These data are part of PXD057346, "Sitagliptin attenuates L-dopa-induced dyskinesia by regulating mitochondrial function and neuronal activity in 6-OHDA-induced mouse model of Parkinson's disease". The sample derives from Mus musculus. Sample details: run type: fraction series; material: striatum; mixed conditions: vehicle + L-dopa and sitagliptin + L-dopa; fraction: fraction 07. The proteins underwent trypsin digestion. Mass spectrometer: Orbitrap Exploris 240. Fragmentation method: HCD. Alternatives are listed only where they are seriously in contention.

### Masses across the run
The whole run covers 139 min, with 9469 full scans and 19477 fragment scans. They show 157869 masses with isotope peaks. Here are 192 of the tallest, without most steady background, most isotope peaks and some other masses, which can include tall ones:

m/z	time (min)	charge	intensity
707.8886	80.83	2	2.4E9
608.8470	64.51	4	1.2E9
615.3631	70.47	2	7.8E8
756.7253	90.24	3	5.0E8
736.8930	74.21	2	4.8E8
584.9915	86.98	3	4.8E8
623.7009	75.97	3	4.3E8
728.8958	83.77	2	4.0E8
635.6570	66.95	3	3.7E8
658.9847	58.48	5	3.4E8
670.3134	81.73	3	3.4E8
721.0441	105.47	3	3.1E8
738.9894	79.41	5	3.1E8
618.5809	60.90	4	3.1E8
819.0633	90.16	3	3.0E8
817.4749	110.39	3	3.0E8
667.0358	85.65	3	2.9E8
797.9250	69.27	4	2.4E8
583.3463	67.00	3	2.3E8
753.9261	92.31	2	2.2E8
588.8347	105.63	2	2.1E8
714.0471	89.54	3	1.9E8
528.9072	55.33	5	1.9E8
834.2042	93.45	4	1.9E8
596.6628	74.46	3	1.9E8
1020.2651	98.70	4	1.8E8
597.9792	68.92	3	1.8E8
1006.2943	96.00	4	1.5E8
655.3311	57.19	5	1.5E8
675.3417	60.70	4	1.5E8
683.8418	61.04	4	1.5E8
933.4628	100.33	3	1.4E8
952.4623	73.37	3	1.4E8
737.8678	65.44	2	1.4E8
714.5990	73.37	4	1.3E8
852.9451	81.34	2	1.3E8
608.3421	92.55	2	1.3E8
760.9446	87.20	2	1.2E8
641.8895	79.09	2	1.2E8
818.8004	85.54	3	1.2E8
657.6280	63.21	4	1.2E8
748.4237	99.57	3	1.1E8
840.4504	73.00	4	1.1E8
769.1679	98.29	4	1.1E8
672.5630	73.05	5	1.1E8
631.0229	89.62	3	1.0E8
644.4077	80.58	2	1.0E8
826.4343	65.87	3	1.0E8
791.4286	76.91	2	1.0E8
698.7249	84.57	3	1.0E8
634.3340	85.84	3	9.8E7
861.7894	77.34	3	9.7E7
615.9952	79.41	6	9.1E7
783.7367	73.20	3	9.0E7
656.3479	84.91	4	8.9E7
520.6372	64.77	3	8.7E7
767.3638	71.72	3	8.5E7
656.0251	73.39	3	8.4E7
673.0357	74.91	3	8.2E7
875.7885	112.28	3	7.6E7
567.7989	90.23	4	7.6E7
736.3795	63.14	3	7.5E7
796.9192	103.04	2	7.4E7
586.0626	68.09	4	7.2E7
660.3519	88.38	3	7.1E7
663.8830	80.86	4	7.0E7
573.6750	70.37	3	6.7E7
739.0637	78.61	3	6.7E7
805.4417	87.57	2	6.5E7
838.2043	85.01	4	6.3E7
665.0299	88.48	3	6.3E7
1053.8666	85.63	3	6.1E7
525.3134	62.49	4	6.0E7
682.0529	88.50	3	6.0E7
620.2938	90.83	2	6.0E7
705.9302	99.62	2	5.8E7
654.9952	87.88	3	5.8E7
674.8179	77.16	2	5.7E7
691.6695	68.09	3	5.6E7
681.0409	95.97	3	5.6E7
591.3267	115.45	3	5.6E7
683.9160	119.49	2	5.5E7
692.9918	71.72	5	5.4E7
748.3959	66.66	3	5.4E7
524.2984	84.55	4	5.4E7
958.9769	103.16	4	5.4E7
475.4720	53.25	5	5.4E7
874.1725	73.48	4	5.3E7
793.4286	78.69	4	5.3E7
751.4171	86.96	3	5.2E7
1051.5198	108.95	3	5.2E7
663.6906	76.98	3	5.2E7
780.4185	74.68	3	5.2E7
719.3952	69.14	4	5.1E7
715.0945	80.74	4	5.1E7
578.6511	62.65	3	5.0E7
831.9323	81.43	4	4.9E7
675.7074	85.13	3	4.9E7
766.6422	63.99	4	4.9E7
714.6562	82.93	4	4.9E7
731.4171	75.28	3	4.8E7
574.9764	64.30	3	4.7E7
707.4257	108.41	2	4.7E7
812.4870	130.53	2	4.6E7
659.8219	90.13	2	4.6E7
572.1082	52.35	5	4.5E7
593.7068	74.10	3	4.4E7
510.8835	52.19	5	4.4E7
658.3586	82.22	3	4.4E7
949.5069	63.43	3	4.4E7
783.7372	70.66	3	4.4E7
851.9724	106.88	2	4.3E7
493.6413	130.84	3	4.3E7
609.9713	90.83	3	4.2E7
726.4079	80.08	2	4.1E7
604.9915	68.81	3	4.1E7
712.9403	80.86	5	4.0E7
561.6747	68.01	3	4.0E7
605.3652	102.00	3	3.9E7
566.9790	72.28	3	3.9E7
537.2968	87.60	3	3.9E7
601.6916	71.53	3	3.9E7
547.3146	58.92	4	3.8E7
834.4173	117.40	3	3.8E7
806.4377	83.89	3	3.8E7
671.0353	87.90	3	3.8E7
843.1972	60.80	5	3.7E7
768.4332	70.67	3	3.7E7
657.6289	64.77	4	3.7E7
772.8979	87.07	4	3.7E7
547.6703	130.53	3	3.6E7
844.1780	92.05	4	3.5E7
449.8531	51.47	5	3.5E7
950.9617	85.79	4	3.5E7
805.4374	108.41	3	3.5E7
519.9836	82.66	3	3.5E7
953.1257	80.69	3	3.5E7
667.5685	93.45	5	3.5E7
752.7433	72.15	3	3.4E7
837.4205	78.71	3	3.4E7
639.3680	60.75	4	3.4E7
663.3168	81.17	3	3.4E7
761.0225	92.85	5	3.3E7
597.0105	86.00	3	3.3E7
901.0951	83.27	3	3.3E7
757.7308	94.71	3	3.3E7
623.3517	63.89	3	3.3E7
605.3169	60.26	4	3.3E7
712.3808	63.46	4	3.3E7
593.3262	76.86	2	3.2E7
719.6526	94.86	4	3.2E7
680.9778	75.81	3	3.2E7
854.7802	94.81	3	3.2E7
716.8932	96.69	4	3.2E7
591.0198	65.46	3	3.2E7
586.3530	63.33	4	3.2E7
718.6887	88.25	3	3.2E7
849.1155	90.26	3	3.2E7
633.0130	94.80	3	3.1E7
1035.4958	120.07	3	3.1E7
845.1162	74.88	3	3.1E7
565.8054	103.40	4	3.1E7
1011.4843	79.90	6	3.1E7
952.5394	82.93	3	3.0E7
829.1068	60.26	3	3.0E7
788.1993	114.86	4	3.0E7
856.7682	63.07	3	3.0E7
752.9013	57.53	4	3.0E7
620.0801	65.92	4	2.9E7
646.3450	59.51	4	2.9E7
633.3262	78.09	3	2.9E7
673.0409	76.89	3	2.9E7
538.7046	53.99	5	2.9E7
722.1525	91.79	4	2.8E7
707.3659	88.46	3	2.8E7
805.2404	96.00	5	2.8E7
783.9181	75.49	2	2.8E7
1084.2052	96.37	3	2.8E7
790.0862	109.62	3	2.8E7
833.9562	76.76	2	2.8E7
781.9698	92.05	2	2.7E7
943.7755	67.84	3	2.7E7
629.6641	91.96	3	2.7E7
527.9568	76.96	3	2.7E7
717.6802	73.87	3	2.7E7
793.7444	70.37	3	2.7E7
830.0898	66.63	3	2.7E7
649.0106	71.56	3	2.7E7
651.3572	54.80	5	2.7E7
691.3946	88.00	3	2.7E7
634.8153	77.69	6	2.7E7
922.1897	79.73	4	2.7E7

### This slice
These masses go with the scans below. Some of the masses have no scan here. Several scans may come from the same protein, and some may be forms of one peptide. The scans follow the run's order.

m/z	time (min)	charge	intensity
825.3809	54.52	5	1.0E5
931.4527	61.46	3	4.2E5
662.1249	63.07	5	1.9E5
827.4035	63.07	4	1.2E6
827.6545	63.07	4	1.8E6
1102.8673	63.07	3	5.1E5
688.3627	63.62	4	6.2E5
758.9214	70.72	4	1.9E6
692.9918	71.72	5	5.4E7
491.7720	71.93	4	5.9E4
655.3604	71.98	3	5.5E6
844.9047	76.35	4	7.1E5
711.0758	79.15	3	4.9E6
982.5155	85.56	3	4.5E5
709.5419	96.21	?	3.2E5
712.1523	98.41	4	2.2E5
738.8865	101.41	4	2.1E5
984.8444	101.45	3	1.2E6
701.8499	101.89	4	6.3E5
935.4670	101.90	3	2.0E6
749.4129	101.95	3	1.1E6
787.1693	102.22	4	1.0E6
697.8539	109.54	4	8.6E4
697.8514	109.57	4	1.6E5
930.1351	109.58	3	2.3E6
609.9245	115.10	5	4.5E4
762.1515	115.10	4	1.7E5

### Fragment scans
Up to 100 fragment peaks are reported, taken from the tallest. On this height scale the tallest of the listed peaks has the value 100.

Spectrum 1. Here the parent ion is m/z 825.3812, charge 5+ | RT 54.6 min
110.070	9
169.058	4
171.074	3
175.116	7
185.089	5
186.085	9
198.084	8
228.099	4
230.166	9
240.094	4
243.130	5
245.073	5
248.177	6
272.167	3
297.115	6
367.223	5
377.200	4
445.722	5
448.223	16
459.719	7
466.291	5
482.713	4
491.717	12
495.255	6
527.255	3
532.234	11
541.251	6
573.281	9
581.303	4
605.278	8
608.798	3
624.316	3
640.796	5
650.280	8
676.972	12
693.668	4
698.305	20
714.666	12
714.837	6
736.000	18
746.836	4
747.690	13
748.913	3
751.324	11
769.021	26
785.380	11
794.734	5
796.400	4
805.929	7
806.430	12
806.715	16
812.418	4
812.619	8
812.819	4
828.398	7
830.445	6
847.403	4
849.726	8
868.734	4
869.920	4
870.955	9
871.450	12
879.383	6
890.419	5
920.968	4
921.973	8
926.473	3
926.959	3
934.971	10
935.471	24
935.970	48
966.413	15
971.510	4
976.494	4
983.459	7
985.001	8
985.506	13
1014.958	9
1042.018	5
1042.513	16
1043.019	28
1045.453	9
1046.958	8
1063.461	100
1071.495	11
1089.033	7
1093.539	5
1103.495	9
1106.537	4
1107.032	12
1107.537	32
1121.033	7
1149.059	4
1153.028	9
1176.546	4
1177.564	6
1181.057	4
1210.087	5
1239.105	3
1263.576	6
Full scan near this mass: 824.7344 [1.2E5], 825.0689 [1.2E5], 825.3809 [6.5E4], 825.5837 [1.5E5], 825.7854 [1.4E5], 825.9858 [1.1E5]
Sequence: [+229.1629]-M[+15.9949]PM[+15.9949]HSHVQAPDAREEDIVLEGQQSLPSQTSDWSR
Match confidence: 99%
Source protein: Protein FAM171B (Fam171b, Q14CH0)
Fragment ions: 110.07 imm H, 175.12 y1, 230.17 tag ion, 377.20 b1, 448.22 y3, 482.71 b6-H2O 2+, 491.72 b6 2+, 532.23 y9 2+, 541.25 b7 2+, 605.28 b8 2+, 640.80 b9 2+, 650.28 y5, 698.31 b16 3+, 736.00 b17 3+, 746.84 b11 2+, 751.32 y6, 769.02 b18 3+, 806.72 b19 3+, 849.73 b20 3+, 868.73 b21 3+, 879.38 y7, 966.41 y8, 1045.45 y9-H2O, 1046.96 b16 2+, 1063.46 y9, 1103.50 b17 2+, 1153.03 b18 2+, 1176.55 y10, 1263.58 y11

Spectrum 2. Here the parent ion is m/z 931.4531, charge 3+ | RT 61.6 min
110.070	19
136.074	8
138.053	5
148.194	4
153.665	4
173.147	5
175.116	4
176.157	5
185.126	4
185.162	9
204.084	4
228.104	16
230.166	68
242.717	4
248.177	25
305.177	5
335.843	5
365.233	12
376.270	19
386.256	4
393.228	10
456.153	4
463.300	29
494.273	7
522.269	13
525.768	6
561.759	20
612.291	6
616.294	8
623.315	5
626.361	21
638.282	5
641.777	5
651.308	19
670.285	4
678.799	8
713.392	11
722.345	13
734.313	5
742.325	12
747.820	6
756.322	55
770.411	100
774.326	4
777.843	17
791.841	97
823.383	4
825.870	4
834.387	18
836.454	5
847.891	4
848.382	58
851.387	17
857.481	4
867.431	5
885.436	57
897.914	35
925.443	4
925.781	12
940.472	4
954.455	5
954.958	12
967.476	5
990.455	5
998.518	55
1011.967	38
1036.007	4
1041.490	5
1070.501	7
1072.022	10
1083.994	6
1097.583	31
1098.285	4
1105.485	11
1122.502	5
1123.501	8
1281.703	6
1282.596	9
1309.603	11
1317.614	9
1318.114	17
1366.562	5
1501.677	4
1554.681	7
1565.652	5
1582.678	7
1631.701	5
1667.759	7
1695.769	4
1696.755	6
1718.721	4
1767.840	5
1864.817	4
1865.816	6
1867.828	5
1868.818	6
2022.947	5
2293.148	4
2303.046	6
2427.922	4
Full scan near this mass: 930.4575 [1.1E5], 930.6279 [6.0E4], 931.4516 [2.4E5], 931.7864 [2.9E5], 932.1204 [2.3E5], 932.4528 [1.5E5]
Sequence: [+229.1629]-YEEAERDC[+57.0215]TQAIVLDGSYSK[+229.1629]
Match confidence: 99%
Source protein: RNA polymerase II-associated protein 3 (Rpap3, Q9D706)
Fragment ions: 136.07 imm Y, 185.13 int. AI, 230.17 tag ion, 365.23 a1, 376.27 y1, 393.23 b1, 463.30 y2, 494.27 a2, 522.27 b2, 561.76 b7 2+, 623.32 a3, 626.36 y3, 641.78 b8 2+, 651.31 b3, 713.39 y4, 722.35 b4, 756.32 b10 2+, 770.41 y5, 791.84 b11 2+, 848.38 b12 2+, 851.39 b5, 867.43 y6-H2O, 885.44 y6, 897.91 b13 2+, 925.44 p-H2O 3+, 925.78 p-NH3 3+, 954.46 b14 2+, 990.46 b6-NH3, 998.52 y7, 1011.97 b15 2+, 1036.01 y16 2+, 1083.99 b17 2+, 1097.58 y8, 1105.49 b7-NH3, 1122.50 b7, 1281.70 y10, 1366.56 b9-NH3, 1554.68 a11, 1565.65 b11-NH3, 1582.68 b11, 1667.76 a12, 1695.77 b12, 1767.84 y14-H2O, 2022.95 b15

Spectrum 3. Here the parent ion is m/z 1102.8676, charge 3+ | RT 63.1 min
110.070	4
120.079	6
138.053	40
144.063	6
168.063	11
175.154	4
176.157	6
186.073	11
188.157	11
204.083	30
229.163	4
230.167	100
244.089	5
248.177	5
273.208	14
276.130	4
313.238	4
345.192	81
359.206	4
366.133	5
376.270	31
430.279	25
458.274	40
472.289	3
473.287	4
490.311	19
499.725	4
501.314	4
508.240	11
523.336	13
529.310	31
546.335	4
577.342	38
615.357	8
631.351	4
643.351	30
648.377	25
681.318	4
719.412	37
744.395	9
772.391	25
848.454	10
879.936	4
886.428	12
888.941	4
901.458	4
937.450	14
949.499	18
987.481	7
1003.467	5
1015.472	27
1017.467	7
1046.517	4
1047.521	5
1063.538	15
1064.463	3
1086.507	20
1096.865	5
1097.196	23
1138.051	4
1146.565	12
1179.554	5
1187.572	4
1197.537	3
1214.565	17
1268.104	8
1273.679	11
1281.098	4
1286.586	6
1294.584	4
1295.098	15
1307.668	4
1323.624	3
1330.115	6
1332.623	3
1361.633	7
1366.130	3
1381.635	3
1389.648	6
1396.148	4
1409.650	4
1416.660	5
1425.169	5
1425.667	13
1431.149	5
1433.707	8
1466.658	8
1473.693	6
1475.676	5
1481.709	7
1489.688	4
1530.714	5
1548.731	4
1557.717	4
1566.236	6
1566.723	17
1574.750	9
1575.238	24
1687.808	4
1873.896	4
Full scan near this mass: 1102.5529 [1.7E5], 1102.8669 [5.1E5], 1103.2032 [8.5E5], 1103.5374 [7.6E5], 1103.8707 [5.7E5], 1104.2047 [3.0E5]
Sequence: [+229.1629]-DIANENEAQFQIRDC[+57.0215]PLNTEAASNK[+229.1629]
Match confidence: 99%
Source protein: AP-1 complex subunit beta-1 (Ap1b1, O35643)
Fragment ions: 120.08 imm F, 230.17 tag ion, 244.09 int. NE, 276.13 int. QF, 345.19 b1, 376.27 y1, 430.28 a2, 458.27 b2, 473.29 y2-NH3, 490.31 y2, 501.31 a3, 529.31 b3, 577.34 y3, 615.36 a4, 631.35 y4-NH3, 643.35 b4, 648.38 y4, 719.41 y5, 744.40 a5, 772.39 b5, 848.45 y6, 879.94 b13 2+, 886.43 b6, 937.45 b14 2+, 949.50 y7, 987.48 a7, 1015.47 b7, 1017.47 b15 2+, 1046.52 y8-NH3, 1047.52 y8-NH3 iso1, 1063.54 y8, 1086.51 b8, 1096.87 p-H2O 3+, 1097.20 p-NH3 3+, 1138.05 y18-NH3 2+, 1146.57 y18 2+, 1179.55 b18 2+, 1197.54 b9-NH3, 1214.57 b9, 1268.10 y20 2+, 1273.68 y10, 1294.58 b20 2+, 1323.62 y21-H2O 2+, 1330.12 b21 2+, 1332.62 y21 2+, 1361.63 b10, 1389.65 y22 2+, 1416.66 y23-NH3 2+, 1425.17 y23 2+, 1425.67 y23 2+ iso1, 1433.71 y11, 1481.71 y24 2+, 1489.69 b11, 1530.71 y12-H2O, 1548.73 y12, 1687.81 y13-NH3, 1873.90 b14

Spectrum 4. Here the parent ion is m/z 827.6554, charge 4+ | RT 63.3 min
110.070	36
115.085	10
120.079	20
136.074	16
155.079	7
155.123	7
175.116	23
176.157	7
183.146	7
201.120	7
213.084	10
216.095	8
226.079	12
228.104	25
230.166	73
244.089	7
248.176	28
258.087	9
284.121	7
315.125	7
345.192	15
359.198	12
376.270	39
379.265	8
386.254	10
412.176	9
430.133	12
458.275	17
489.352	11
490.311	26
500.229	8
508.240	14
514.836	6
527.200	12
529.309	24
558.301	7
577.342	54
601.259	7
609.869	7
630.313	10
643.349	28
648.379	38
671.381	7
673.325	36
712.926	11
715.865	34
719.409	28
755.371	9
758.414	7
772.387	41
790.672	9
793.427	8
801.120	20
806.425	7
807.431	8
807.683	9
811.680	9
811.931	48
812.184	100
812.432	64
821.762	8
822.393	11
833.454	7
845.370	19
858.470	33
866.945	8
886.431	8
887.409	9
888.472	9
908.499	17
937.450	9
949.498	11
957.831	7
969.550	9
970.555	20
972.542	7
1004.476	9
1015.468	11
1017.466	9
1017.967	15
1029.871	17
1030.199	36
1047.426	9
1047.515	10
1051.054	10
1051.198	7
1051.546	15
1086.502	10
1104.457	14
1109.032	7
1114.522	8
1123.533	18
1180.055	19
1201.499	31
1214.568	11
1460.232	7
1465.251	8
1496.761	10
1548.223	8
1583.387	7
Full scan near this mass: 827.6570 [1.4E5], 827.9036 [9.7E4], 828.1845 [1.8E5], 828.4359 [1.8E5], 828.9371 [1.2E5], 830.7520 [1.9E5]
Sequence: [+229.1629]-DIANENEAQFQIRDC[+57.0215]PLNTEAASNK[+229.1629] with an M+1 precursor
Match confidence: 65%
Also possible: [+229.1629]-DIANENEAQFQIRDC[+57.0215]PLN[+0.9840]TEAASNK[+229.1629] 30%
Deamidation and a 13C precursor both add about 1 Da.
Source protein: AP-1 complex subunit beta-1 (Ap1b1, O35643)
Fragment ions for the first candidate: 120.08 imm F, 230.17 tag ion, 345.19 b1, 376.27 y1, 458.28 b2, 490.31 y2, 529.31 b3, 577.34 y3, 643.35 b4, 648.38 y4, 719.41 y5, 755.37 b5-NH3, 772.39 b5, 886.43 b6, 937.45 b14 2+, 949.50 y7, 1015.47 b7, 1017.47 b15 2+, 1017.97 b15 2+ iso1, 1086.50 b8, 1214.57 b9

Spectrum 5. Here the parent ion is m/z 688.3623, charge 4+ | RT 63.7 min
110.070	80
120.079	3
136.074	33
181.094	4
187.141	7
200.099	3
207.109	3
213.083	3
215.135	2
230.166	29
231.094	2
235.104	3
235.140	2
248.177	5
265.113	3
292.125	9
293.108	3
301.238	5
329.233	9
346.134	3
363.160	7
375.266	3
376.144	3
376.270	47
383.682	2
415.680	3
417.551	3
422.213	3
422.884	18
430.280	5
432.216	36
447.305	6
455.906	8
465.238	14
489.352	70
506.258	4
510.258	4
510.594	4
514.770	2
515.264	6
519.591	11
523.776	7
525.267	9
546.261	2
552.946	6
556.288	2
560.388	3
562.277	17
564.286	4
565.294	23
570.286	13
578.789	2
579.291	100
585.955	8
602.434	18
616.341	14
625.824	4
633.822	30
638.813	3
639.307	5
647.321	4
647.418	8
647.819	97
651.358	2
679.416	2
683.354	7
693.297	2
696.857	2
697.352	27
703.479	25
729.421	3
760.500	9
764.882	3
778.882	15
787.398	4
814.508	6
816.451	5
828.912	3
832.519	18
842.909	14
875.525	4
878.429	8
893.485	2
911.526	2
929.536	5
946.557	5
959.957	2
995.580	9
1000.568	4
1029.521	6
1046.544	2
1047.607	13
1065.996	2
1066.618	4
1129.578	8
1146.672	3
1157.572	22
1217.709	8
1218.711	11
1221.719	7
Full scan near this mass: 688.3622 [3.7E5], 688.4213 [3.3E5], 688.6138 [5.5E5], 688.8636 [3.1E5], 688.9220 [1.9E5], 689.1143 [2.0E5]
Sequence: [+229.1629]-C[+57.0215]RAPEVSQHVYQAYETILK[+229.1629]
Match confidence: 99%
Source protein: AP-1 complex subunit beta-1 (Ap1b1, O35643)
Fragment ions: 110.07 imm H, 136.07 imm Y, 187.14 int. TI-CO, 200.10 int. QA, 207.11 int. AY-CO, 213.08 int. ET-H2O, 215.14 int. TI, 230.17 tag ion, 231.09 int. ET, 235.10 int. AY, 265.11 int. YE-CO, 292.13 int. YQ, 293.11 int. YE, 363.16 int. YQA, 376.27 y1, 422.21 b5 2+, 432.22 b9 3+, 465.24 b10 3+, 489.35 y2, 506.26 b7-H2O 2+, 515.26 b7 2+, 519.59 b11 3+, 562.28 b12 3+, 570.29 b8-H2O 2+, 579.29 b8 2+, 585.96 b13 3+, 602.43 y3, 638.81 b9-H2O 2+, 639.31 b9-NH3 2+, 647.82 b9 2+, 697.35 b10 2+, 703.48 y4, 778.88 b11 2+, 814.51 y5-H2O, 832.52 y5, 842.91 b12 2+, 878.43 b13 2+, 959.96 b14 2+, 995.58 y6, 1029.52 b7, 1066.00 b16-H2O 2+, 1066.62 y7, 1129.58 a8, 1157.57 b8

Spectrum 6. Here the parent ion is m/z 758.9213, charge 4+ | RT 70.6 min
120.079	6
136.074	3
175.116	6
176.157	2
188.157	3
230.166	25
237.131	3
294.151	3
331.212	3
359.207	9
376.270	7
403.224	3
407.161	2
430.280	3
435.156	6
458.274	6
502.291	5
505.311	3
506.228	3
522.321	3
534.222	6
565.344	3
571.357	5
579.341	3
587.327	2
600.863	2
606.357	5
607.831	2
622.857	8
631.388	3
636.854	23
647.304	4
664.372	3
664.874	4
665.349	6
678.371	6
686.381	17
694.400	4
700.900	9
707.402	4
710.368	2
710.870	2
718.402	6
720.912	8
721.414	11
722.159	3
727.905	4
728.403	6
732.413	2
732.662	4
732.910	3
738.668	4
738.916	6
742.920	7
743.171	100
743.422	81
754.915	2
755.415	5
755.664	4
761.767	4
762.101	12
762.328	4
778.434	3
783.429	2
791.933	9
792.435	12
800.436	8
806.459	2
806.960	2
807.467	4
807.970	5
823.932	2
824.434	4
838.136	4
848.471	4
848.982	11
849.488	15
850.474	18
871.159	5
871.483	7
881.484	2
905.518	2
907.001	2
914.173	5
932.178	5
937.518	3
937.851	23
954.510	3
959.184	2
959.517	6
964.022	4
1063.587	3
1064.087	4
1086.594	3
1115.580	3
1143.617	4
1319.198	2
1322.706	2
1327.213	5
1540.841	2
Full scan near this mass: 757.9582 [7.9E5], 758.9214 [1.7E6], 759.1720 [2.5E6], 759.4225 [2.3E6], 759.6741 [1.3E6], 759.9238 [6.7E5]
Sequence: [+229.1629]-EVLDK[+229.1629]NDM[+15.9949]VQLLGPRPFTEK[+229.1629]
Match confidence: 99%
Source protein: Mitochondrial inner membrane m-AAA protease component AFG3L2 (Afg3l2, Q8JZQ2)
Fragment ions: 120.08 imm F, 230.17 tag ion, 331.21 a1, 359.21 b1, 376.27 y1, 430.28 a2, 458.27 b2, 505.31 y2, 522.32 b5 2+, 571.36 b3, 579.34 b6 2+, 606.36 y3, 636.85 b7 2+, 686.38 b4, 710.37 b8 2+, 710.87 b8 2+ iso1, 728.40 b15 3+, 742.92 p-CH4SO 4+, 807.47 y12 2+, 807.97 y12 2+ iso1, 823.93 b10 2+, 824.43 b10 2+ iso1, 850.47 y5, 1086.59 y7-NH3, 1143.62 y8-NH3

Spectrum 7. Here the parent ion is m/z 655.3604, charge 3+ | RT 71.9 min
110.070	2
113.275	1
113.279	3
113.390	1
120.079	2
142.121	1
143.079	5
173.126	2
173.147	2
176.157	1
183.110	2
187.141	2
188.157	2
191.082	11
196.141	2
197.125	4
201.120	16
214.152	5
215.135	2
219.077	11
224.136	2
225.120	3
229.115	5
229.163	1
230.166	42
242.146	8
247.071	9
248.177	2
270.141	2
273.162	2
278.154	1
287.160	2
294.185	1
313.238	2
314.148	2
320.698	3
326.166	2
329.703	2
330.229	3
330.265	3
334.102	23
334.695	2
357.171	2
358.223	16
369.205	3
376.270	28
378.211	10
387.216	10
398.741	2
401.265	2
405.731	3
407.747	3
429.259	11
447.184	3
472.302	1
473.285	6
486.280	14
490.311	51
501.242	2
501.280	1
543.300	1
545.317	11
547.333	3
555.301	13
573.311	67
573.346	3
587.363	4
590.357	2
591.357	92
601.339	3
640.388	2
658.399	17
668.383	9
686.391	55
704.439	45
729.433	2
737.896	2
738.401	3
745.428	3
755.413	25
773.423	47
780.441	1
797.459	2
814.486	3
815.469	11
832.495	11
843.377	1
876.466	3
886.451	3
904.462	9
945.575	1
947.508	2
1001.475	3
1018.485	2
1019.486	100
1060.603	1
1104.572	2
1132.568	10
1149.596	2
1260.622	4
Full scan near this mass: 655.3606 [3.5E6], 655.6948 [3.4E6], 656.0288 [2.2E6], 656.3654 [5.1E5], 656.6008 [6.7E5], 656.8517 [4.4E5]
Sequence: [+229.1629]-QAGSISMDLQLTNK[+229.1629]
Match confidence: 99%
Source protein: AP-1 complex subunit beta-1 (Ap1b1, O35643)
Fragment ions: 173.13 int. SI-CO, 183.11 int. SI-H2O, 187.14 int. LT-CO, 191.08 int. SM-CO, 197.13 int. LT-H2O, 201.12 int. SI, 214.15 int. LQ-CO, 215.14 int. LT, 219.08 int. SM, 229.12 int. DL, 230.17 tag ion, 242.15 int. LQ, 247.07 int. MD, 330.23 a1, 334.10 int. SMD, 357.17 int. DLQ, 358.22 b1, 376.27 y1, 401.27 a2, 407.75 y5-H2O 2+, 429.26 b2, 447.18 int. ISMD, 472.30 y2-H2O, 473.29 y2-NH3, 486.28 b3, 490.31 y2, 545.32 a4, 555.30 b4-H2O, 573.31 b4, 573.35 y3-H2O, 591.36 y3, 658.40 a5, 668.38 b5-H2O, 686.39 b5, 704.44 y4, 745.43 a6, 755.41 b6-H2O, 773.42 b6, 814.49 y5-H2O, 815.47 y5-NH3, 832.50 y5, 876.47 a7, 886.45 b7-H2O, 904.46 b7, 945.58 y6, 1001.48 b8-H2O, 1019.49 b8, 1060.60 y7, 1104.57 a9, 1132.57 b9, 1260.62 b10

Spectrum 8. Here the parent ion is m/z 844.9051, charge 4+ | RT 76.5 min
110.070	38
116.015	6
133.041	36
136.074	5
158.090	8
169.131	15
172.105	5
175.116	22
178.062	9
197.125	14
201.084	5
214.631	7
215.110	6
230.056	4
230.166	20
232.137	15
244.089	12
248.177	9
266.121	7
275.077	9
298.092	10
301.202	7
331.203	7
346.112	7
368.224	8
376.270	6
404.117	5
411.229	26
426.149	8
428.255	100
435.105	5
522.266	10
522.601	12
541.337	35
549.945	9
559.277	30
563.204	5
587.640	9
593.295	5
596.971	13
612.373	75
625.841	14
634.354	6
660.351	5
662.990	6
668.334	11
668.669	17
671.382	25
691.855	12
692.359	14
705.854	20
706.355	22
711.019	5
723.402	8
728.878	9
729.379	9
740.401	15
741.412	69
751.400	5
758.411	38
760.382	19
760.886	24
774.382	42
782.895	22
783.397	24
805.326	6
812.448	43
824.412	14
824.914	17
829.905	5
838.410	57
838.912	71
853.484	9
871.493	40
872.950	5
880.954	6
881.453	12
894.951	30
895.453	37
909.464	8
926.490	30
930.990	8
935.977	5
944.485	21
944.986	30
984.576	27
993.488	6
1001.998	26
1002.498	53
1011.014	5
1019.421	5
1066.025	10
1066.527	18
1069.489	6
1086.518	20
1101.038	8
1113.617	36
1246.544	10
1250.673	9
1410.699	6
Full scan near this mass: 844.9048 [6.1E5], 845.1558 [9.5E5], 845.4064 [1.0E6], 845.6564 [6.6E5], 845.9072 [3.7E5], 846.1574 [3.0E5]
Sequence: [+229.1629]-AQLESLIEHC[+57.0215]HQLVDQC[+57.0215]C[+57.0215]NAEALPVGR
Match confidence: 99%
Source protein: Sulfotransferase 4A1 (Sult4a1, P63046)
Fragment ions: 110.07 imm H, 133.04 imm C(cam), 158.09 y1-NH3, 169.13 int. PV-CO, 175.12 y1, 197.13 int. PV, 201.08 int. AE, 214.63 y4 2+, 215.11 y2-NH3, 230.17 tag ion, 232.14 y2, 244.09 int. DQ, 266.12 int. HQ, 275.08 int. C[+57.0215]N, 298.09 int. HC[+57.0215], 301.20 b1, 331.20 y3, 346.11 int. C[+57.0215]NA, 404.12 int. DQC[+57.0215], 411.23 y4-NH3, 426.15 int. C[+57.0215]HQ, 428.26 y4, 435.11 int. C[+57.0215]C[+57.0215]N, 541.34 y5, 559.28 b12 3+, 563.20 int. HC[+57.0215]HQ, 596.97 b13 3+, 612.37 y6, 625.84 b9 2+, 668.33 b15 3+, 668.67 b15 3+ iso1, 671.38 b4, 705.85 b10 2+, 706.36 b10 2+ iso1, 711.02 b16 3+, 723.40 y7-H2O, 740.40 b5-H2O, 741.41 y7, 758.41 b5, 774.38 b11 2+, 812.45 y8, 829.91 b12-NH3 2+, 838.41 b12 2+, 838.91 b12 2+ iso1, 853.48 b6-H2O, 871.49 b6, 894.95 b13 2+, 895.45 b13 2+ iso1, 909.46 y9-NH3, 926.49 y9, 935.98 b14-NH3 2+, 944.49 b14 2+, 944.99 b14 2+ iso1, 984.58 b7, 993.49 b15-NH3 2+, 1002.00 b15 2+, 1002.50 b15 2+ iso1, 1066.03 b16 2+, 1066.53 b16 2+ iso1, 1069.49 y10-NH3, 1086.52 y10, 1113.62 b8, 1246.54 y11, 1250.67 b9, 1410.70 b10

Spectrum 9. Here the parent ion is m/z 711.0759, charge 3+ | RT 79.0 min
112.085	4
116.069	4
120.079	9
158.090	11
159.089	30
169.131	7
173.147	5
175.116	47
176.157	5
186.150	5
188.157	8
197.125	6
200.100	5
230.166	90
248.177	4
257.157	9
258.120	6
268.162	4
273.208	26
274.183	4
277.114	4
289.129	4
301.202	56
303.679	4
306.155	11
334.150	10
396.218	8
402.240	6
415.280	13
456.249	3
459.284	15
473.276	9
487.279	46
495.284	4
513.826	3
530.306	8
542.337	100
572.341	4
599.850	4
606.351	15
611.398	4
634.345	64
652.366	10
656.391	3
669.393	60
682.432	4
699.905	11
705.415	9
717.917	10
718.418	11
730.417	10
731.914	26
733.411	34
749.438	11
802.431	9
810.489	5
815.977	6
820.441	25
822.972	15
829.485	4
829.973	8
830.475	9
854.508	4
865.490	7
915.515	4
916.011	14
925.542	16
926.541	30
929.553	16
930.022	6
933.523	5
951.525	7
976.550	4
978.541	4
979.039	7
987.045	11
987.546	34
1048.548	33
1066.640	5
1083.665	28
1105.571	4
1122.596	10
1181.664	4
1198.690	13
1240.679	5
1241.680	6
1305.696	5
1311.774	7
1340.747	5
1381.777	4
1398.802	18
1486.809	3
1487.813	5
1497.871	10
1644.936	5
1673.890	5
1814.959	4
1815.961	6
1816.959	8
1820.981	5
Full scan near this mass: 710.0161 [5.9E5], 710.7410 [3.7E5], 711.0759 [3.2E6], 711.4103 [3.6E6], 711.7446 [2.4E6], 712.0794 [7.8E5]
Sequence: [+229.1629]-AWFVSLDGK[+229.1629]PVAQVR
Match confidence: 99%
Source protein: Protein FAM171B (Fam171b, Q14CH0)
Fragment ions: 112.09 imm R-NH3, 120.08 imm F, 158.09 y1-NH3, 159.09 imm W, 169.13 int. PV-CO, 175.12 y1, 197.13 int. PV, 200.10 int. AQ, 230.17 tag ion, 257.16 y2-NH3, 268.16 int. PVA, 273.21 a1, 274.18 y2, 301.20 b1, 306.16 int. WF-CO, 334.15 int. WF, 396.22 int. PVAQ, 402.24 y3, 415.28 int. GK[+229.1629], 456.25 y4-NH3, 459.28 a2, 473.28 y4, 487.28 b2, 495.28 int. PVAQV, 513.83 y7 2+, 530.31 int. DGK[+229.1629], 542.34 y8 2+, 572.34 y5, 599.85 y9 2+, 606.35 a3, 611.40 int. GK[+229.1629]PV, 634.35 b3, 652.37 y6-NH3, 656.39 y10 2+, 669.39 y6, 699.91 y11 2+, 705.42 a4, 731.91 b9 2+, 733.41 b4, 749.44 y12 2+, 802.43 b5-H2O, 820.44 b5, 822.97 y13 2+, 829.97 b11 2+, 830.48 b11 2+ iso1, 865.49 b12 2+, 915.52 b6-H2O, 916.01 y14 2+, 933.52 b6, 1048.55 b7, 1066.64 y8-NH3, 1083.67 y8, 1105.57 b8, 1181.66 y9-NH3, 1198.69 y9, 1311.77 y10, 1381.78 y11-NH3, 1398.80 y11, 1497.87 y12, 1644.94 y13

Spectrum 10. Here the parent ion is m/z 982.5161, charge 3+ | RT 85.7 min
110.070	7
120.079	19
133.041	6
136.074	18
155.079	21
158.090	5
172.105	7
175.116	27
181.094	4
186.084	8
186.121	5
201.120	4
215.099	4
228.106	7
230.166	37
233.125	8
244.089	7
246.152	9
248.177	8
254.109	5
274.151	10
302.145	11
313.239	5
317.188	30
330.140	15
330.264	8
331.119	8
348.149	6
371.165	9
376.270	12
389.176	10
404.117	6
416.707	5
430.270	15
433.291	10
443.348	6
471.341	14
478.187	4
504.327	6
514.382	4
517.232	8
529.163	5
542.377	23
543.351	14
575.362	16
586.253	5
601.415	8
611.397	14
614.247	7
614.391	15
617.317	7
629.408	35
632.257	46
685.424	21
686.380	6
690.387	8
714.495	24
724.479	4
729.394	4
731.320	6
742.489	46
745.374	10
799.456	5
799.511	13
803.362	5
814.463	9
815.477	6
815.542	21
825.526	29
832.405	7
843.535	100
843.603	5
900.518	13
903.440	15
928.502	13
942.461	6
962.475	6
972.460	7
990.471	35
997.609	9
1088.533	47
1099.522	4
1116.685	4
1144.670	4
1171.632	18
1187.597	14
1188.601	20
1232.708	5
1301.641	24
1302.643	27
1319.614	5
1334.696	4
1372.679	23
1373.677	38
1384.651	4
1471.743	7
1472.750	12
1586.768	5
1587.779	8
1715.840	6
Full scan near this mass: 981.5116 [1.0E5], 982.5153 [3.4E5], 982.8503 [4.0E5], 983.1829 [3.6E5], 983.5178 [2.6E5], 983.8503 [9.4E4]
Sequence: K[+229.1629]LASLTPGFSGADVANVC[+57.0215]NEAALIAAR
Match confidence: 99%
Source protein: Mitochondrial inner membrane m-AAA protease component AFG3L2 (Afg3l2, Q8JZQ2)
Fragment ions: 120.08 imm F, 133.04 imm C(cam), 155.08 int. PG, 158.09 y1-NH3, 175.12 y1, 186.08 int. AN, 201.12 int. SL, 215.10 int. DV, 230.17 tag ion, 244.09 int. NE, 246.15 y2, 302.15 int. PGF, 317.19 y3, 330.26 a1, 331.12 int. SGAD, 389.18 int. PGFS, 404.12 int. C[+57.0215]NE, 430.27 y4, 443.35 a2, 471.34 b2, 514.38 a3, 517.23 int. PGFSGA, 542.38 b3, 543.35 y5, 601.42 a4, 611.40 b4-H2O, 614.39 y6, 629.41 b4, 685.42 y7, 714.50 a5, 724.48 b5-H2O, 742.49 b5, 814.46 y8, 815.54 a6, 825.53 b6-H2O, 843.54 b6, 928.50 y9, 997.61 b8, 1088.53 y10, 1116.69 a9, 1144.67 b9, 1187.60 y11, 1188.60 y11 iso1, 1301.64 y12, 1302.64 y12 iso1, 1372.68 y13, 1373.68 y13 iso1, 1471.74 y14, 1472.75 y14 iso1, 1586.77 y15, 1587.78 y15 iso1

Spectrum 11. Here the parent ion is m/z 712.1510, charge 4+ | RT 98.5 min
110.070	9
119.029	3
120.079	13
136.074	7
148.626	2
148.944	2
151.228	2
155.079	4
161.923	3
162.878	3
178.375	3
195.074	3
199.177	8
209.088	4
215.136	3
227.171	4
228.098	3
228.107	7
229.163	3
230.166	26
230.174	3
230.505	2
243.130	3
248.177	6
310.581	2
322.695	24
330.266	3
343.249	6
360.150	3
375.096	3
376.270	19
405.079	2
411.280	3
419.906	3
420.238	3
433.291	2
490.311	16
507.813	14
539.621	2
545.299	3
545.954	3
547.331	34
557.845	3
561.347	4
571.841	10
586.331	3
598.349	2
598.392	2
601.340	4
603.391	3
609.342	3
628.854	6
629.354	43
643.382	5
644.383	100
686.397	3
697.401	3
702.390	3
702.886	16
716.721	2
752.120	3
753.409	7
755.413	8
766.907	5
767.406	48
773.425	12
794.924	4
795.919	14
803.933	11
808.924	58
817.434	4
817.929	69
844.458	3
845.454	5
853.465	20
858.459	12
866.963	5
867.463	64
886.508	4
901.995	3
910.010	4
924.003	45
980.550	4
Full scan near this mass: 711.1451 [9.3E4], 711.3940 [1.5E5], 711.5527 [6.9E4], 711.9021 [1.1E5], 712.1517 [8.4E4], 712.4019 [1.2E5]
Sequence: [+229.1629]-INEAK[+229.1629]QDFETVLLLEPGNK[+229.1629]
Match confidence: 99%
Source protein: RNA polymerase II-associated protein 3 (Rpap3, Q9D706)
Fragment ions: 120.08 imm F, 155.08 int. PG, 199.18 int. LL-CO, 215.14 int. LE-CO, 227.17 int. LL, 230.17 tag ion, 243.13 int. LE, 322.70 y4 2+, 343.25 b1, 376.27 y1, 490.31 y2, 507.81 b5 2+, 547.33 y3, 571.84 b6 2+, 586.33 b3, 601.34 int. K[+229.1629]QD, 629.35 b7 2+, 644.38 y4, 686.40 int. EAK[+229.1629]Q, 702.89 b8 2+, 755.41 y5-H2O, 767.41 b9 2+, 773.43 y5, 808.92 b10-H2O 2+, 817.93 b10 2+, 858.46 b11-H2O 2+, 867.46 b11 2+, 886.51 y6, 924.00 b12 2+, 980.55 b13 2+

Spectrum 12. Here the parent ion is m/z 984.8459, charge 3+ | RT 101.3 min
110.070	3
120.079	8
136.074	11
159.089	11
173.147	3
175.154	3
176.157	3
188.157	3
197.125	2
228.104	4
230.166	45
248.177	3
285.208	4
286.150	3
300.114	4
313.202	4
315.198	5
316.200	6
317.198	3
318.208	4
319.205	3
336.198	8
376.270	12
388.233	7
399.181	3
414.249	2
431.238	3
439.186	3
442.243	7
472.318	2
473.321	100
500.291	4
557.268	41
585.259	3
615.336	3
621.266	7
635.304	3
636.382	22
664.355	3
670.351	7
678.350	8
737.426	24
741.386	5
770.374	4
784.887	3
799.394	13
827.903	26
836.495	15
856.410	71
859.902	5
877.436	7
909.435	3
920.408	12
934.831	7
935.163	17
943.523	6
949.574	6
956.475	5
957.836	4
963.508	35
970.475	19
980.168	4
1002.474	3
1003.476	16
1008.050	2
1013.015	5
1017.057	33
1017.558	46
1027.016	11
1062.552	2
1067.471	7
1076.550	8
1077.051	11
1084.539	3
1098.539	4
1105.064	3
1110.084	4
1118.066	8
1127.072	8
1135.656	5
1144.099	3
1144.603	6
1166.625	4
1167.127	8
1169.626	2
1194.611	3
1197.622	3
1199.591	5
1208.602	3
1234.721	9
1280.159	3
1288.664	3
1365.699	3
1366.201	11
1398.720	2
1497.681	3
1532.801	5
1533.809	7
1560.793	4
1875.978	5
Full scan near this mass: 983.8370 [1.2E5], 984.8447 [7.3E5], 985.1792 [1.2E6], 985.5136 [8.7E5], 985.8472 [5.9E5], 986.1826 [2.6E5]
Sequence: [+229.1629]-M[+15.9949]EDIADFPVRPSDVWIVTYPK[+229.1629]
Match confidence: 99%
Source protein: Sulfotransferase 4A1 (Sult4a1, P63046)
Fragment ions: 120.08 imm F, 136.07 imm Y, 159.09 imm W, 230.17 tag ion, 300.11 int. PSD, 376.27 y1, 399.18 int. PSDV, 442.24 b2-CH4SO, 473.32 y2, 500.29 int. FPVR, 557.27 b3-CH4SO, 585.26 int. PSDVW, 621.27 b3, 636.38 y3, 670.35 b4-CH4SO, 737.43 y4, 741.39 b5-CH4SO, 836.50 y5, 856.41 b6-CH4SO, 859.90 b13 2+, 909.44 b14 2+, 920.41 b6, 943.52 y14 2+, 949.57 y6, 963.51 p-CH4SO 3+, 1002.47 b15 2+, 1003.48 b7-CH4SO, 1008.05 y15-H2O 2+, 1017.06 y15 2+, 1017.56 y15 2+ iso1, 1067.47 b7, 1110.08 y17 2+, 1135.66 y7, 1166.63 y18 2+, 1167.13 y18 2+ iso1, 1199.59 b9-CH4SO, 1234.72 y8, 1280.16 y20-NH3 2+, 1288.66 y20 2+

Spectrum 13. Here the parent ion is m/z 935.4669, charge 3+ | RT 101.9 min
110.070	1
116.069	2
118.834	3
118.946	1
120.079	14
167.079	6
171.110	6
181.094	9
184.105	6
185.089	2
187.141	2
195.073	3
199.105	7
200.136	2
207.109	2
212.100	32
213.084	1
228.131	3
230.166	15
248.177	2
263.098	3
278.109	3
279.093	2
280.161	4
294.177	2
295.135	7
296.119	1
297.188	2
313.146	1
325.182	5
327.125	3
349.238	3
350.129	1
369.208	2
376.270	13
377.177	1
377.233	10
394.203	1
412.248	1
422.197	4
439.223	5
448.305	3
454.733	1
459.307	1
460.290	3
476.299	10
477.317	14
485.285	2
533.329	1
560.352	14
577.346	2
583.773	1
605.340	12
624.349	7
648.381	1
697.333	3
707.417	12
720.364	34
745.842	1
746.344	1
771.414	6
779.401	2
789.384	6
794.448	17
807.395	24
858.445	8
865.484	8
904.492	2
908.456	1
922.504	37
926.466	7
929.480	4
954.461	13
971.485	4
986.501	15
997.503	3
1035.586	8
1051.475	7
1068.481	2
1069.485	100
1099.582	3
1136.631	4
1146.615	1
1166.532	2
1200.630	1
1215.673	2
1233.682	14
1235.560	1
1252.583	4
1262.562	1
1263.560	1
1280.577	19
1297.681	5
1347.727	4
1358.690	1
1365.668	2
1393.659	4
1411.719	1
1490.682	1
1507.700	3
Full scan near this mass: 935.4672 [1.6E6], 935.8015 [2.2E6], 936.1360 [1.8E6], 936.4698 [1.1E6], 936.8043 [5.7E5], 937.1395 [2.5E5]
Sequence: [+229.1629]-FVEDSFDPNINPTIGASFM[+15.9949]TK[+229.1629]
Match confidence: 99%
Source protein: Ras-related protein Rab-22A (Rab22a, P35285)
Fragment ions: 120.08 imm F, 171.11 int. IG, 181.09 int. PT-H2O, 184.11 int. PN-CO, 185.09 int. DP-CO, 199.11 int. PT, 200.14 int. NI-CO, 212.10 int. PN, 213.08 int. DP, 228.13 int. NI, 230.17 tag ion, 263.10 int. FD, 295.14 int. NPT-H2O, 313.15 int. NPT, 325.18 int. PNI, 327.13 int. DPN, 349.24 a1, 350.13 int. DSF, 369.21 int. PTIG, 376.27 y1, 377.23 b1, 439.22 int. PNIN, 448.31 a2, 459.31 y2-H2O, 460.29 y2-NH3, 476.30 b2, 477.32 y2, 560.35 y3-CH4SO, 577.35 a3, 605.34 b3, 624.35 y3, 707.42 y4-CH4SO, 720.36 b4, 771.41 y4, 779.40 a5, 789.38 b5-H2O, 794.45 y5-CH4SO, 807.40 b5, 858.45 y5, 865.48 y6-CH4SO, 922.50 y7-CH4SO, 926.47 a6, 929.48 y6, 954.46 b6, 986.50 y7, 1035.59 y8-CH4SO, 1051.48 b7-H2O, 1069.49 b7, 1099.58 y8, 1136.63 y9-CH4SO, 1166.53 b8, 1200.63 y9, 1233.68 y10-CH4SO, 1252.58 a9, 1262.56 b9-H2O, 1263.56 b9-NH3, 1280.58 b9, 1297.68 y10, 1347.73 y11-CH4SO, 1365.67 a10, 1393.66 b10, 1411.72 y11, 1490.68 b11-NH3, 1507.70 b11

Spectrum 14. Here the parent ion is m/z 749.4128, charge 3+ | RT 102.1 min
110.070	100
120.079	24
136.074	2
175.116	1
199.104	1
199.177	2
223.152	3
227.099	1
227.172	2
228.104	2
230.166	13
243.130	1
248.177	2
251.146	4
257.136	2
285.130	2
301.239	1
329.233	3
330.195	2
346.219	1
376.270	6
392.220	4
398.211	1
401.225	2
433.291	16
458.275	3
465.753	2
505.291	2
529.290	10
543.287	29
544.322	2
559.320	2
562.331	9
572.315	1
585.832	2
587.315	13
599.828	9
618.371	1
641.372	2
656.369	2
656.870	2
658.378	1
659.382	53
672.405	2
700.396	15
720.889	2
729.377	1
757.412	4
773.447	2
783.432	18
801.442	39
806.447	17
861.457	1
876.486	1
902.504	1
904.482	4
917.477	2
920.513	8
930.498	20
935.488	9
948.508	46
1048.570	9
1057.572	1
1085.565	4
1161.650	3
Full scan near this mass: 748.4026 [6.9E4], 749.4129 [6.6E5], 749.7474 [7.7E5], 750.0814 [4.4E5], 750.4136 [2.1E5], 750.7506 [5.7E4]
Sequence: [+229.1629]-VEELTFHLLEFPEGK[+229.1629]
Match confidence: 99%
Source protein: Calcium-independent phospholipase A2-gamma (Pnpla8, Q8K1N1)
Fragment ions: 110.07 imm H, 120.08 imm F, 199.10 int. PE-CO, 199.18 int. LL-CO, 223.15 int. HL-CO, 227.10 int. PE, 227.17 int. LL, 230.17 tag ion, 243.13 int. EL, 251.15 int. HL, 257.14 int. FH-CO, 285.13 int. FH, 301.24 a1, 329.23 b1, 330.20 y4 2+, 376.27 y1, 398.21 int. FHL, 433.29 y2, 458.28 b2, 543.29 b7 2+, 544.32 y3-H2O, 559.32 a3, 562.33 y3, 587.32 b3, 599.83 b8 2+, 641.37 y4-H2O, 656.37 b9 2+, 656.87 b9 2+ iso1, 659.38 y4, 672.41 a4, 700.40 b4, 720.89 b10 2+, 773.45 a5, 783.43 b5-H2O, 801.44 b5, 806.45 y5, 917.48 y6-H2O, 920.51 a6, 930.50 b6-H2O, 935.49 y6, 948.51 b6, 1048.57 y7, 1057.57 a7, 1085.57 b7, 1161.65 y8

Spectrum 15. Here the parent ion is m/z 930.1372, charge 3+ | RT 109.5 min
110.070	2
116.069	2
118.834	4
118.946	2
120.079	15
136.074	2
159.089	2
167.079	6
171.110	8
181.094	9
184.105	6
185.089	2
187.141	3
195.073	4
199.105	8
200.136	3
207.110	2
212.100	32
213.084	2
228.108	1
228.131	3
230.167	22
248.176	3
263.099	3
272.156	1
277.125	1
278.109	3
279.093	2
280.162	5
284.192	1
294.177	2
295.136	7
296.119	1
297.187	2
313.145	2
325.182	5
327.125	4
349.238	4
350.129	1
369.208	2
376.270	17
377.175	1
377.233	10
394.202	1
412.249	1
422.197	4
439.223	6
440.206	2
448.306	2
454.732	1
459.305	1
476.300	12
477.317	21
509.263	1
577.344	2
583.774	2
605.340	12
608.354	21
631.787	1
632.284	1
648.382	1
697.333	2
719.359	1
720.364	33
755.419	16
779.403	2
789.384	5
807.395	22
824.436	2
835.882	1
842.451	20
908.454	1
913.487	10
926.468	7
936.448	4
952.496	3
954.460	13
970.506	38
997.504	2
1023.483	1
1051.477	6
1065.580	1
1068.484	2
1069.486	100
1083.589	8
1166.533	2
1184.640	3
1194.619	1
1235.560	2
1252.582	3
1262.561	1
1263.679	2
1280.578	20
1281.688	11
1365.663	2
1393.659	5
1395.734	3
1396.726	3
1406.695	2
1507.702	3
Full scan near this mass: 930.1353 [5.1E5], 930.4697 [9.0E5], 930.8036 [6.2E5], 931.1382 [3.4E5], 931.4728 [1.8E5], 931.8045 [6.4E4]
Relative to scan 13, the neutral mass is about 15.99 Da lighter. Shared peaks include that scan's b6, b7, b8, b9, b10, b11, y1 and y2. Moved by the same mass: that scan's y3 to 608.35, y4 to 755.42, y5 to 842.45, y6 to 913.49, y7 to 970.51.
Sequence: [+229.1629]-FVEDSFDPNINPTIGASFMTK[+229.1629]
Match confidence: 99%
Source protein: Ras-related protein Rab-22A (Rab22a, P35285)
Fragment ions: 120.08 imm F, 171.11 int. IG, 181.09 int. PT-H2O, 184.11 int. PN-CO, 185.09 int. DP-CO, 199.11 int. PT, 200.14 int. NI-CO, 212.10 int. PN, 213.08 int. DP, 228.13 int. NI, 230.17 tag ion, 263.10 int. FD, 272.16 int. TIG, 295.14 int. NPT-H2O, 313.15 int. NPT, 325.18 int. PNI, 327.13 int. DPN, 349.24 a1, 350.13 int. DSF, 369.21 y4-H2O 2+, 376.27 y1, 377.23 b1, 439.22 int. PNIN, 440.21 int. DPNI, 448.31 a2, 459.31 y2-H2O, 476.30 b2, 477.32 y2, 577.34 a3, 605.34 b3, 608.35 y3, 720.36 b4, 755.42 y4, 779.40 a5, 789.38 b5-H2O, 807.40 b5, 824.44 y5-H2O, 842.45 y5, 913.49 y6, 926.47 a6, 936.45 b6-H2O, 952.50 y7-H2O, 954.46 b6, 970.51 y7, 1051.48 b7-H2O, 1065.58 y8-H2O, 1069.49 b7, 1083.59 y8, 1166.53 b8, 1184.64 y9, 1252.58 a9, 1262.56 b9-H2O, 1263.68 y10-H2O, 1280.58 b9, 1281.69 y10, 1365.66 a10, 1393.66 b10, 1395.73 y11, 1396.73 y11 iso1, 1507.70 b11

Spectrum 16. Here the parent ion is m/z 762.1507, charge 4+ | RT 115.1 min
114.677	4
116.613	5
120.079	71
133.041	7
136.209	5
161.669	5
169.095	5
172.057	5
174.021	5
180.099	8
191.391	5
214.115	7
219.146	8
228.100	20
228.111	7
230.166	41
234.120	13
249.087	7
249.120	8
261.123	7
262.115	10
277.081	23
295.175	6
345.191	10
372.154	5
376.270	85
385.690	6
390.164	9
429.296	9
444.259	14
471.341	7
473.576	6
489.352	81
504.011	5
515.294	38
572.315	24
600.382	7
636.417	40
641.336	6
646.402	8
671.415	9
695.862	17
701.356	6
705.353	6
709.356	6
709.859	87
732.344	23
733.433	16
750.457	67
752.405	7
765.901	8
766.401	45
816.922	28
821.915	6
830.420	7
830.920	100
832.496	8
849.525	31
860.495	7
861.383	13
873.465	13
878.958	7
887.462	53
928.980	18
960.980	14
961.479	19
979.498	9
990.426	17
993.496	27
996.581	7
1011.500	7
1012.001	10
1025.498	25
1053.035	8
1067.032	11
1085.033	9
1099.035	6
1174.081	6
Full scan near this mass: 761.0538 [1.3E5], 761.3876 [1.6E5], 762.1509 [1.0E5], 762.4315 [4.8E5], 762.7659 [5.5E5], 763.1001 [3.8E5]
Sequence: [+229.1629]-DVAGC[+57.0215]EEAK[+229.1629]LEIM[+15.9949]EFVNFLK[+229.1629]
Match confidence: 99%
Source protein: Mitochondrial inner membrane m-AAA protease component AFG3L2 (Afg3l2, Q8JZQ2) (or a close relative)
Fragment ions: 120.08 imm F, 133.04 imm C(cam), 214.12 int. VN, 230.17 tag ion, 234.12 int. NF-CO, 249.09 int. M[+15.9949]E-CO, 261.12 int. IM[+15.9949], 262.12 int. NF, 277.08 int. M[+15.9949]E, 345.19 b1, 372.15 int. EIM[+15.9949]-H2O, 376.27 y1, 390.16 int. EIM[+15.9949], 429.30 int. AK[+229.1629], 444.26 b2, 471.34 y2-H2O, 489.35 y2, 515.29 b3, 572.32 b4, 600.38 int. K[+229.1629]LE, 636.42 y3, 671.42 int. EAK[+229.1629]L, 709.86 b9 2+, 732.34 b5, 733.43 y4-NH3, 750.46 y4, 766.40 b10 2+, 821.92 b11-H2O 2+, 830.92 b11 2+, 832.50 y5-NH3, 849.53 y5, 861.38 b6, 887.46 b12 2+, 960.98 b13 2+, 961.48 b13 2+ iso1, 990.43 b7, 1025.50 b14 2+, 1099.04 b15 2+

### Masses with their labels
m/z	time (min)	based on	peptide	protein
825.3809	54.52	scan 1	[+229.1629]-M[+15.9949]PM[+15.9949]HSHVQAPDAREEDIVLEGQQSLPSQTSDWSR	Fam171b
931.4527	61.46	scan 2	[+229.1629]-YEEAERDC[+57.0215]TQAIVLDGSYSK[+229.1629]	Rpap3
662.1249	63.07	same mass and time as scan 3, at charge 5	[+229.1629]-DIANENEAQFQIRDC[+57.0215]PLNTEAASNK[+229.1629]	Ap1b1
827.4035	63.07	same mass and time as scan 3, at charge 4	[+229.1629]-DIANENEAQFQIRDC[+57.0215]PLNTEAASNK[+229.1629]	Ap1b1
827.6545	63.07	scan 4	[+229.1629]-DIANENEAQFQIRDC[+57.0215]PLNTEAASNK[+229.1629] with an M+1 precursor (uncertain)	Ap1b1
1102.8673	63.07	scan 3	[+229.1629]-DIANENEAQFQIRDC[+57.0215]PLNTEAASNK[+229.1629]	Ap1b1
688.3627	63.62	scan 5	[+229.1629]-C[+57.0215]RAPEVSQHVYQAYETILK[+229.1629]	Ap1b1
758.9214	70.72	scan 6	[+229.1629]-EVLDK[+229.1629]NDM[+15.9949]VQLLGPRPFTEK[+229.1629]	Afg3l2
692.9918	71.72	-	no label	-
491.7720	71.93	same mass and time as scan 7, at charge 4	[+229.1629]-QAGSISMDLQLTNK[+229.1629]	Ap1b1
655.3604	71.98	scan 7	[+229.1629]-QAGSISMDLQLTNK[+229.1629]	Ap1b1
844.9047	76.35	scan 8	[+229.1629]-AQLESLIEHC[+57.0215]HQLVDQC[+57.0215]C[+57.0215]NAEALPVGR	Sult4a1
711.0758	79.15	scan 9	[+229.1629]-AWFVSLDGK[+229.1629]PVAQVR	Fam171b
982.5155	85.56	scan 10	K[+229.1629]LASLTPGFSGADVANVC[+57.0215]NEAALIAAR	Afg3l2
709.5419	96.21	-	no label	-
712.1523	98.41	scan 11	[+229.1629]-INEAK[+229.1629]QDFETVLLLEPGNK[+229.1629]	Rpap3
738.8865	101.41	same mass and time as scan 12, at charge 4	[+229.1629]-M[+15.9949]EDIADFPVRPSDVWIVTYPK[+229.1629]	Sult4a1
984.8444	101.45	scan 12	[+229.1629]-M[+15.9949]EDIADFPVRPSDVWIVTYPK[+229.1629]	Sult4a1
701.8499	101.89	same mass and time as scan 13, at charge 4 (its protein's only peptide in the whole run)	[+229.1629]-FVEDSFDPNINPTIGASFM[+15.9949]TK[+229.1629]	Rab22a (rests on one peptide)
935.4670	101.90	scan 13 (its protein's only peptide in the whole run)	[+229.1629]-FVEDSFDPNINPTIGASFM[+15.9949]TK[+229.1629]	Rab22a (rests on one peptide)
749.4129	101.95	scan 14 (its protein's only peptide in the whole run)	[+229.1629]-VEELTFHLLEFPEGK[+229.1629]	Pnpla8 (rests on one peptide)
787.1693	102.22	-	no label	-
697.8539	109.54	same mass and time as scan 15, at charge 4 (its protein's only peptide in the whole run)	[+229.1629]-FVEDSFDPNINPTIGASFMTK[+229.1629]	Rab22a (rests on one peptide)
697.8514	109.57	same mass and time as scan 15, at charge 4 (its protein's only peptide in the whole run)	[+229.1629]-FVEDSFDPNINPTIGASFMTK[+229.1629]	Rab22a (rests on one peptide)
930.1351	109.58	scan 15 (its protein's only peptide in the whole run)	[+229.1629]-FVEDSFDPNINPTIGASFMTK[+229.1629]	Rab22a (rests on one peptide)
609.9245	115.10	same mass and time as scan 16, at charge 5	[+229.1629]-DVAGC[+57.0215]EEAK[+229.1629]LEIM[+15.9949]EFVNFLK[+229.1629]	Afg3l2 (or a close relative)
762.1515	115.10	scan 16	[+229.1629]-DVAGC[+57.0215]EEAK[+229.1629]LEIM[+15.9949]EFVNFLK[+229.1629]	Afg3l2 (or a close relative)

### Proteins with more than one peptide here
- Scans 1 and 9: 2 peptides of Protein FAM171B (Fam171b, Q14CH0). These scans cover residues 588-621 and 670-684 of its 825 residues.
- Scans 2 and 11: 2 peptides of RNA polymerase II-associated protein 3 (Rpap3, Q9D706). These scans cover residues 334-353 and 368-386 of its 660 residues.
- Scans 3, 4, 5 and 7: 3 peptides of AP-1 complex subunit beta-1 (Ap1b1, O35643). These scans cover residues 738-751, 849-873 and 924-942 of its 943 residues.
- Scans 6, 10 and 16: 3 peptides of Mitochondrial inner membrane m-AAA protease component AFG3L2 (Afg3l2, Q8JZQ2). These scans cover residues 308-327, 507-533 and 733-752 of its 802 residues. 1 of the peptides could also come from a close relative.
- Scans 8 and 12: 2 peptides of Sulfotransferase 4A1 (Sult4a1, P63046). These scans cover residues 35-55 and 221-247 of its 284 residues.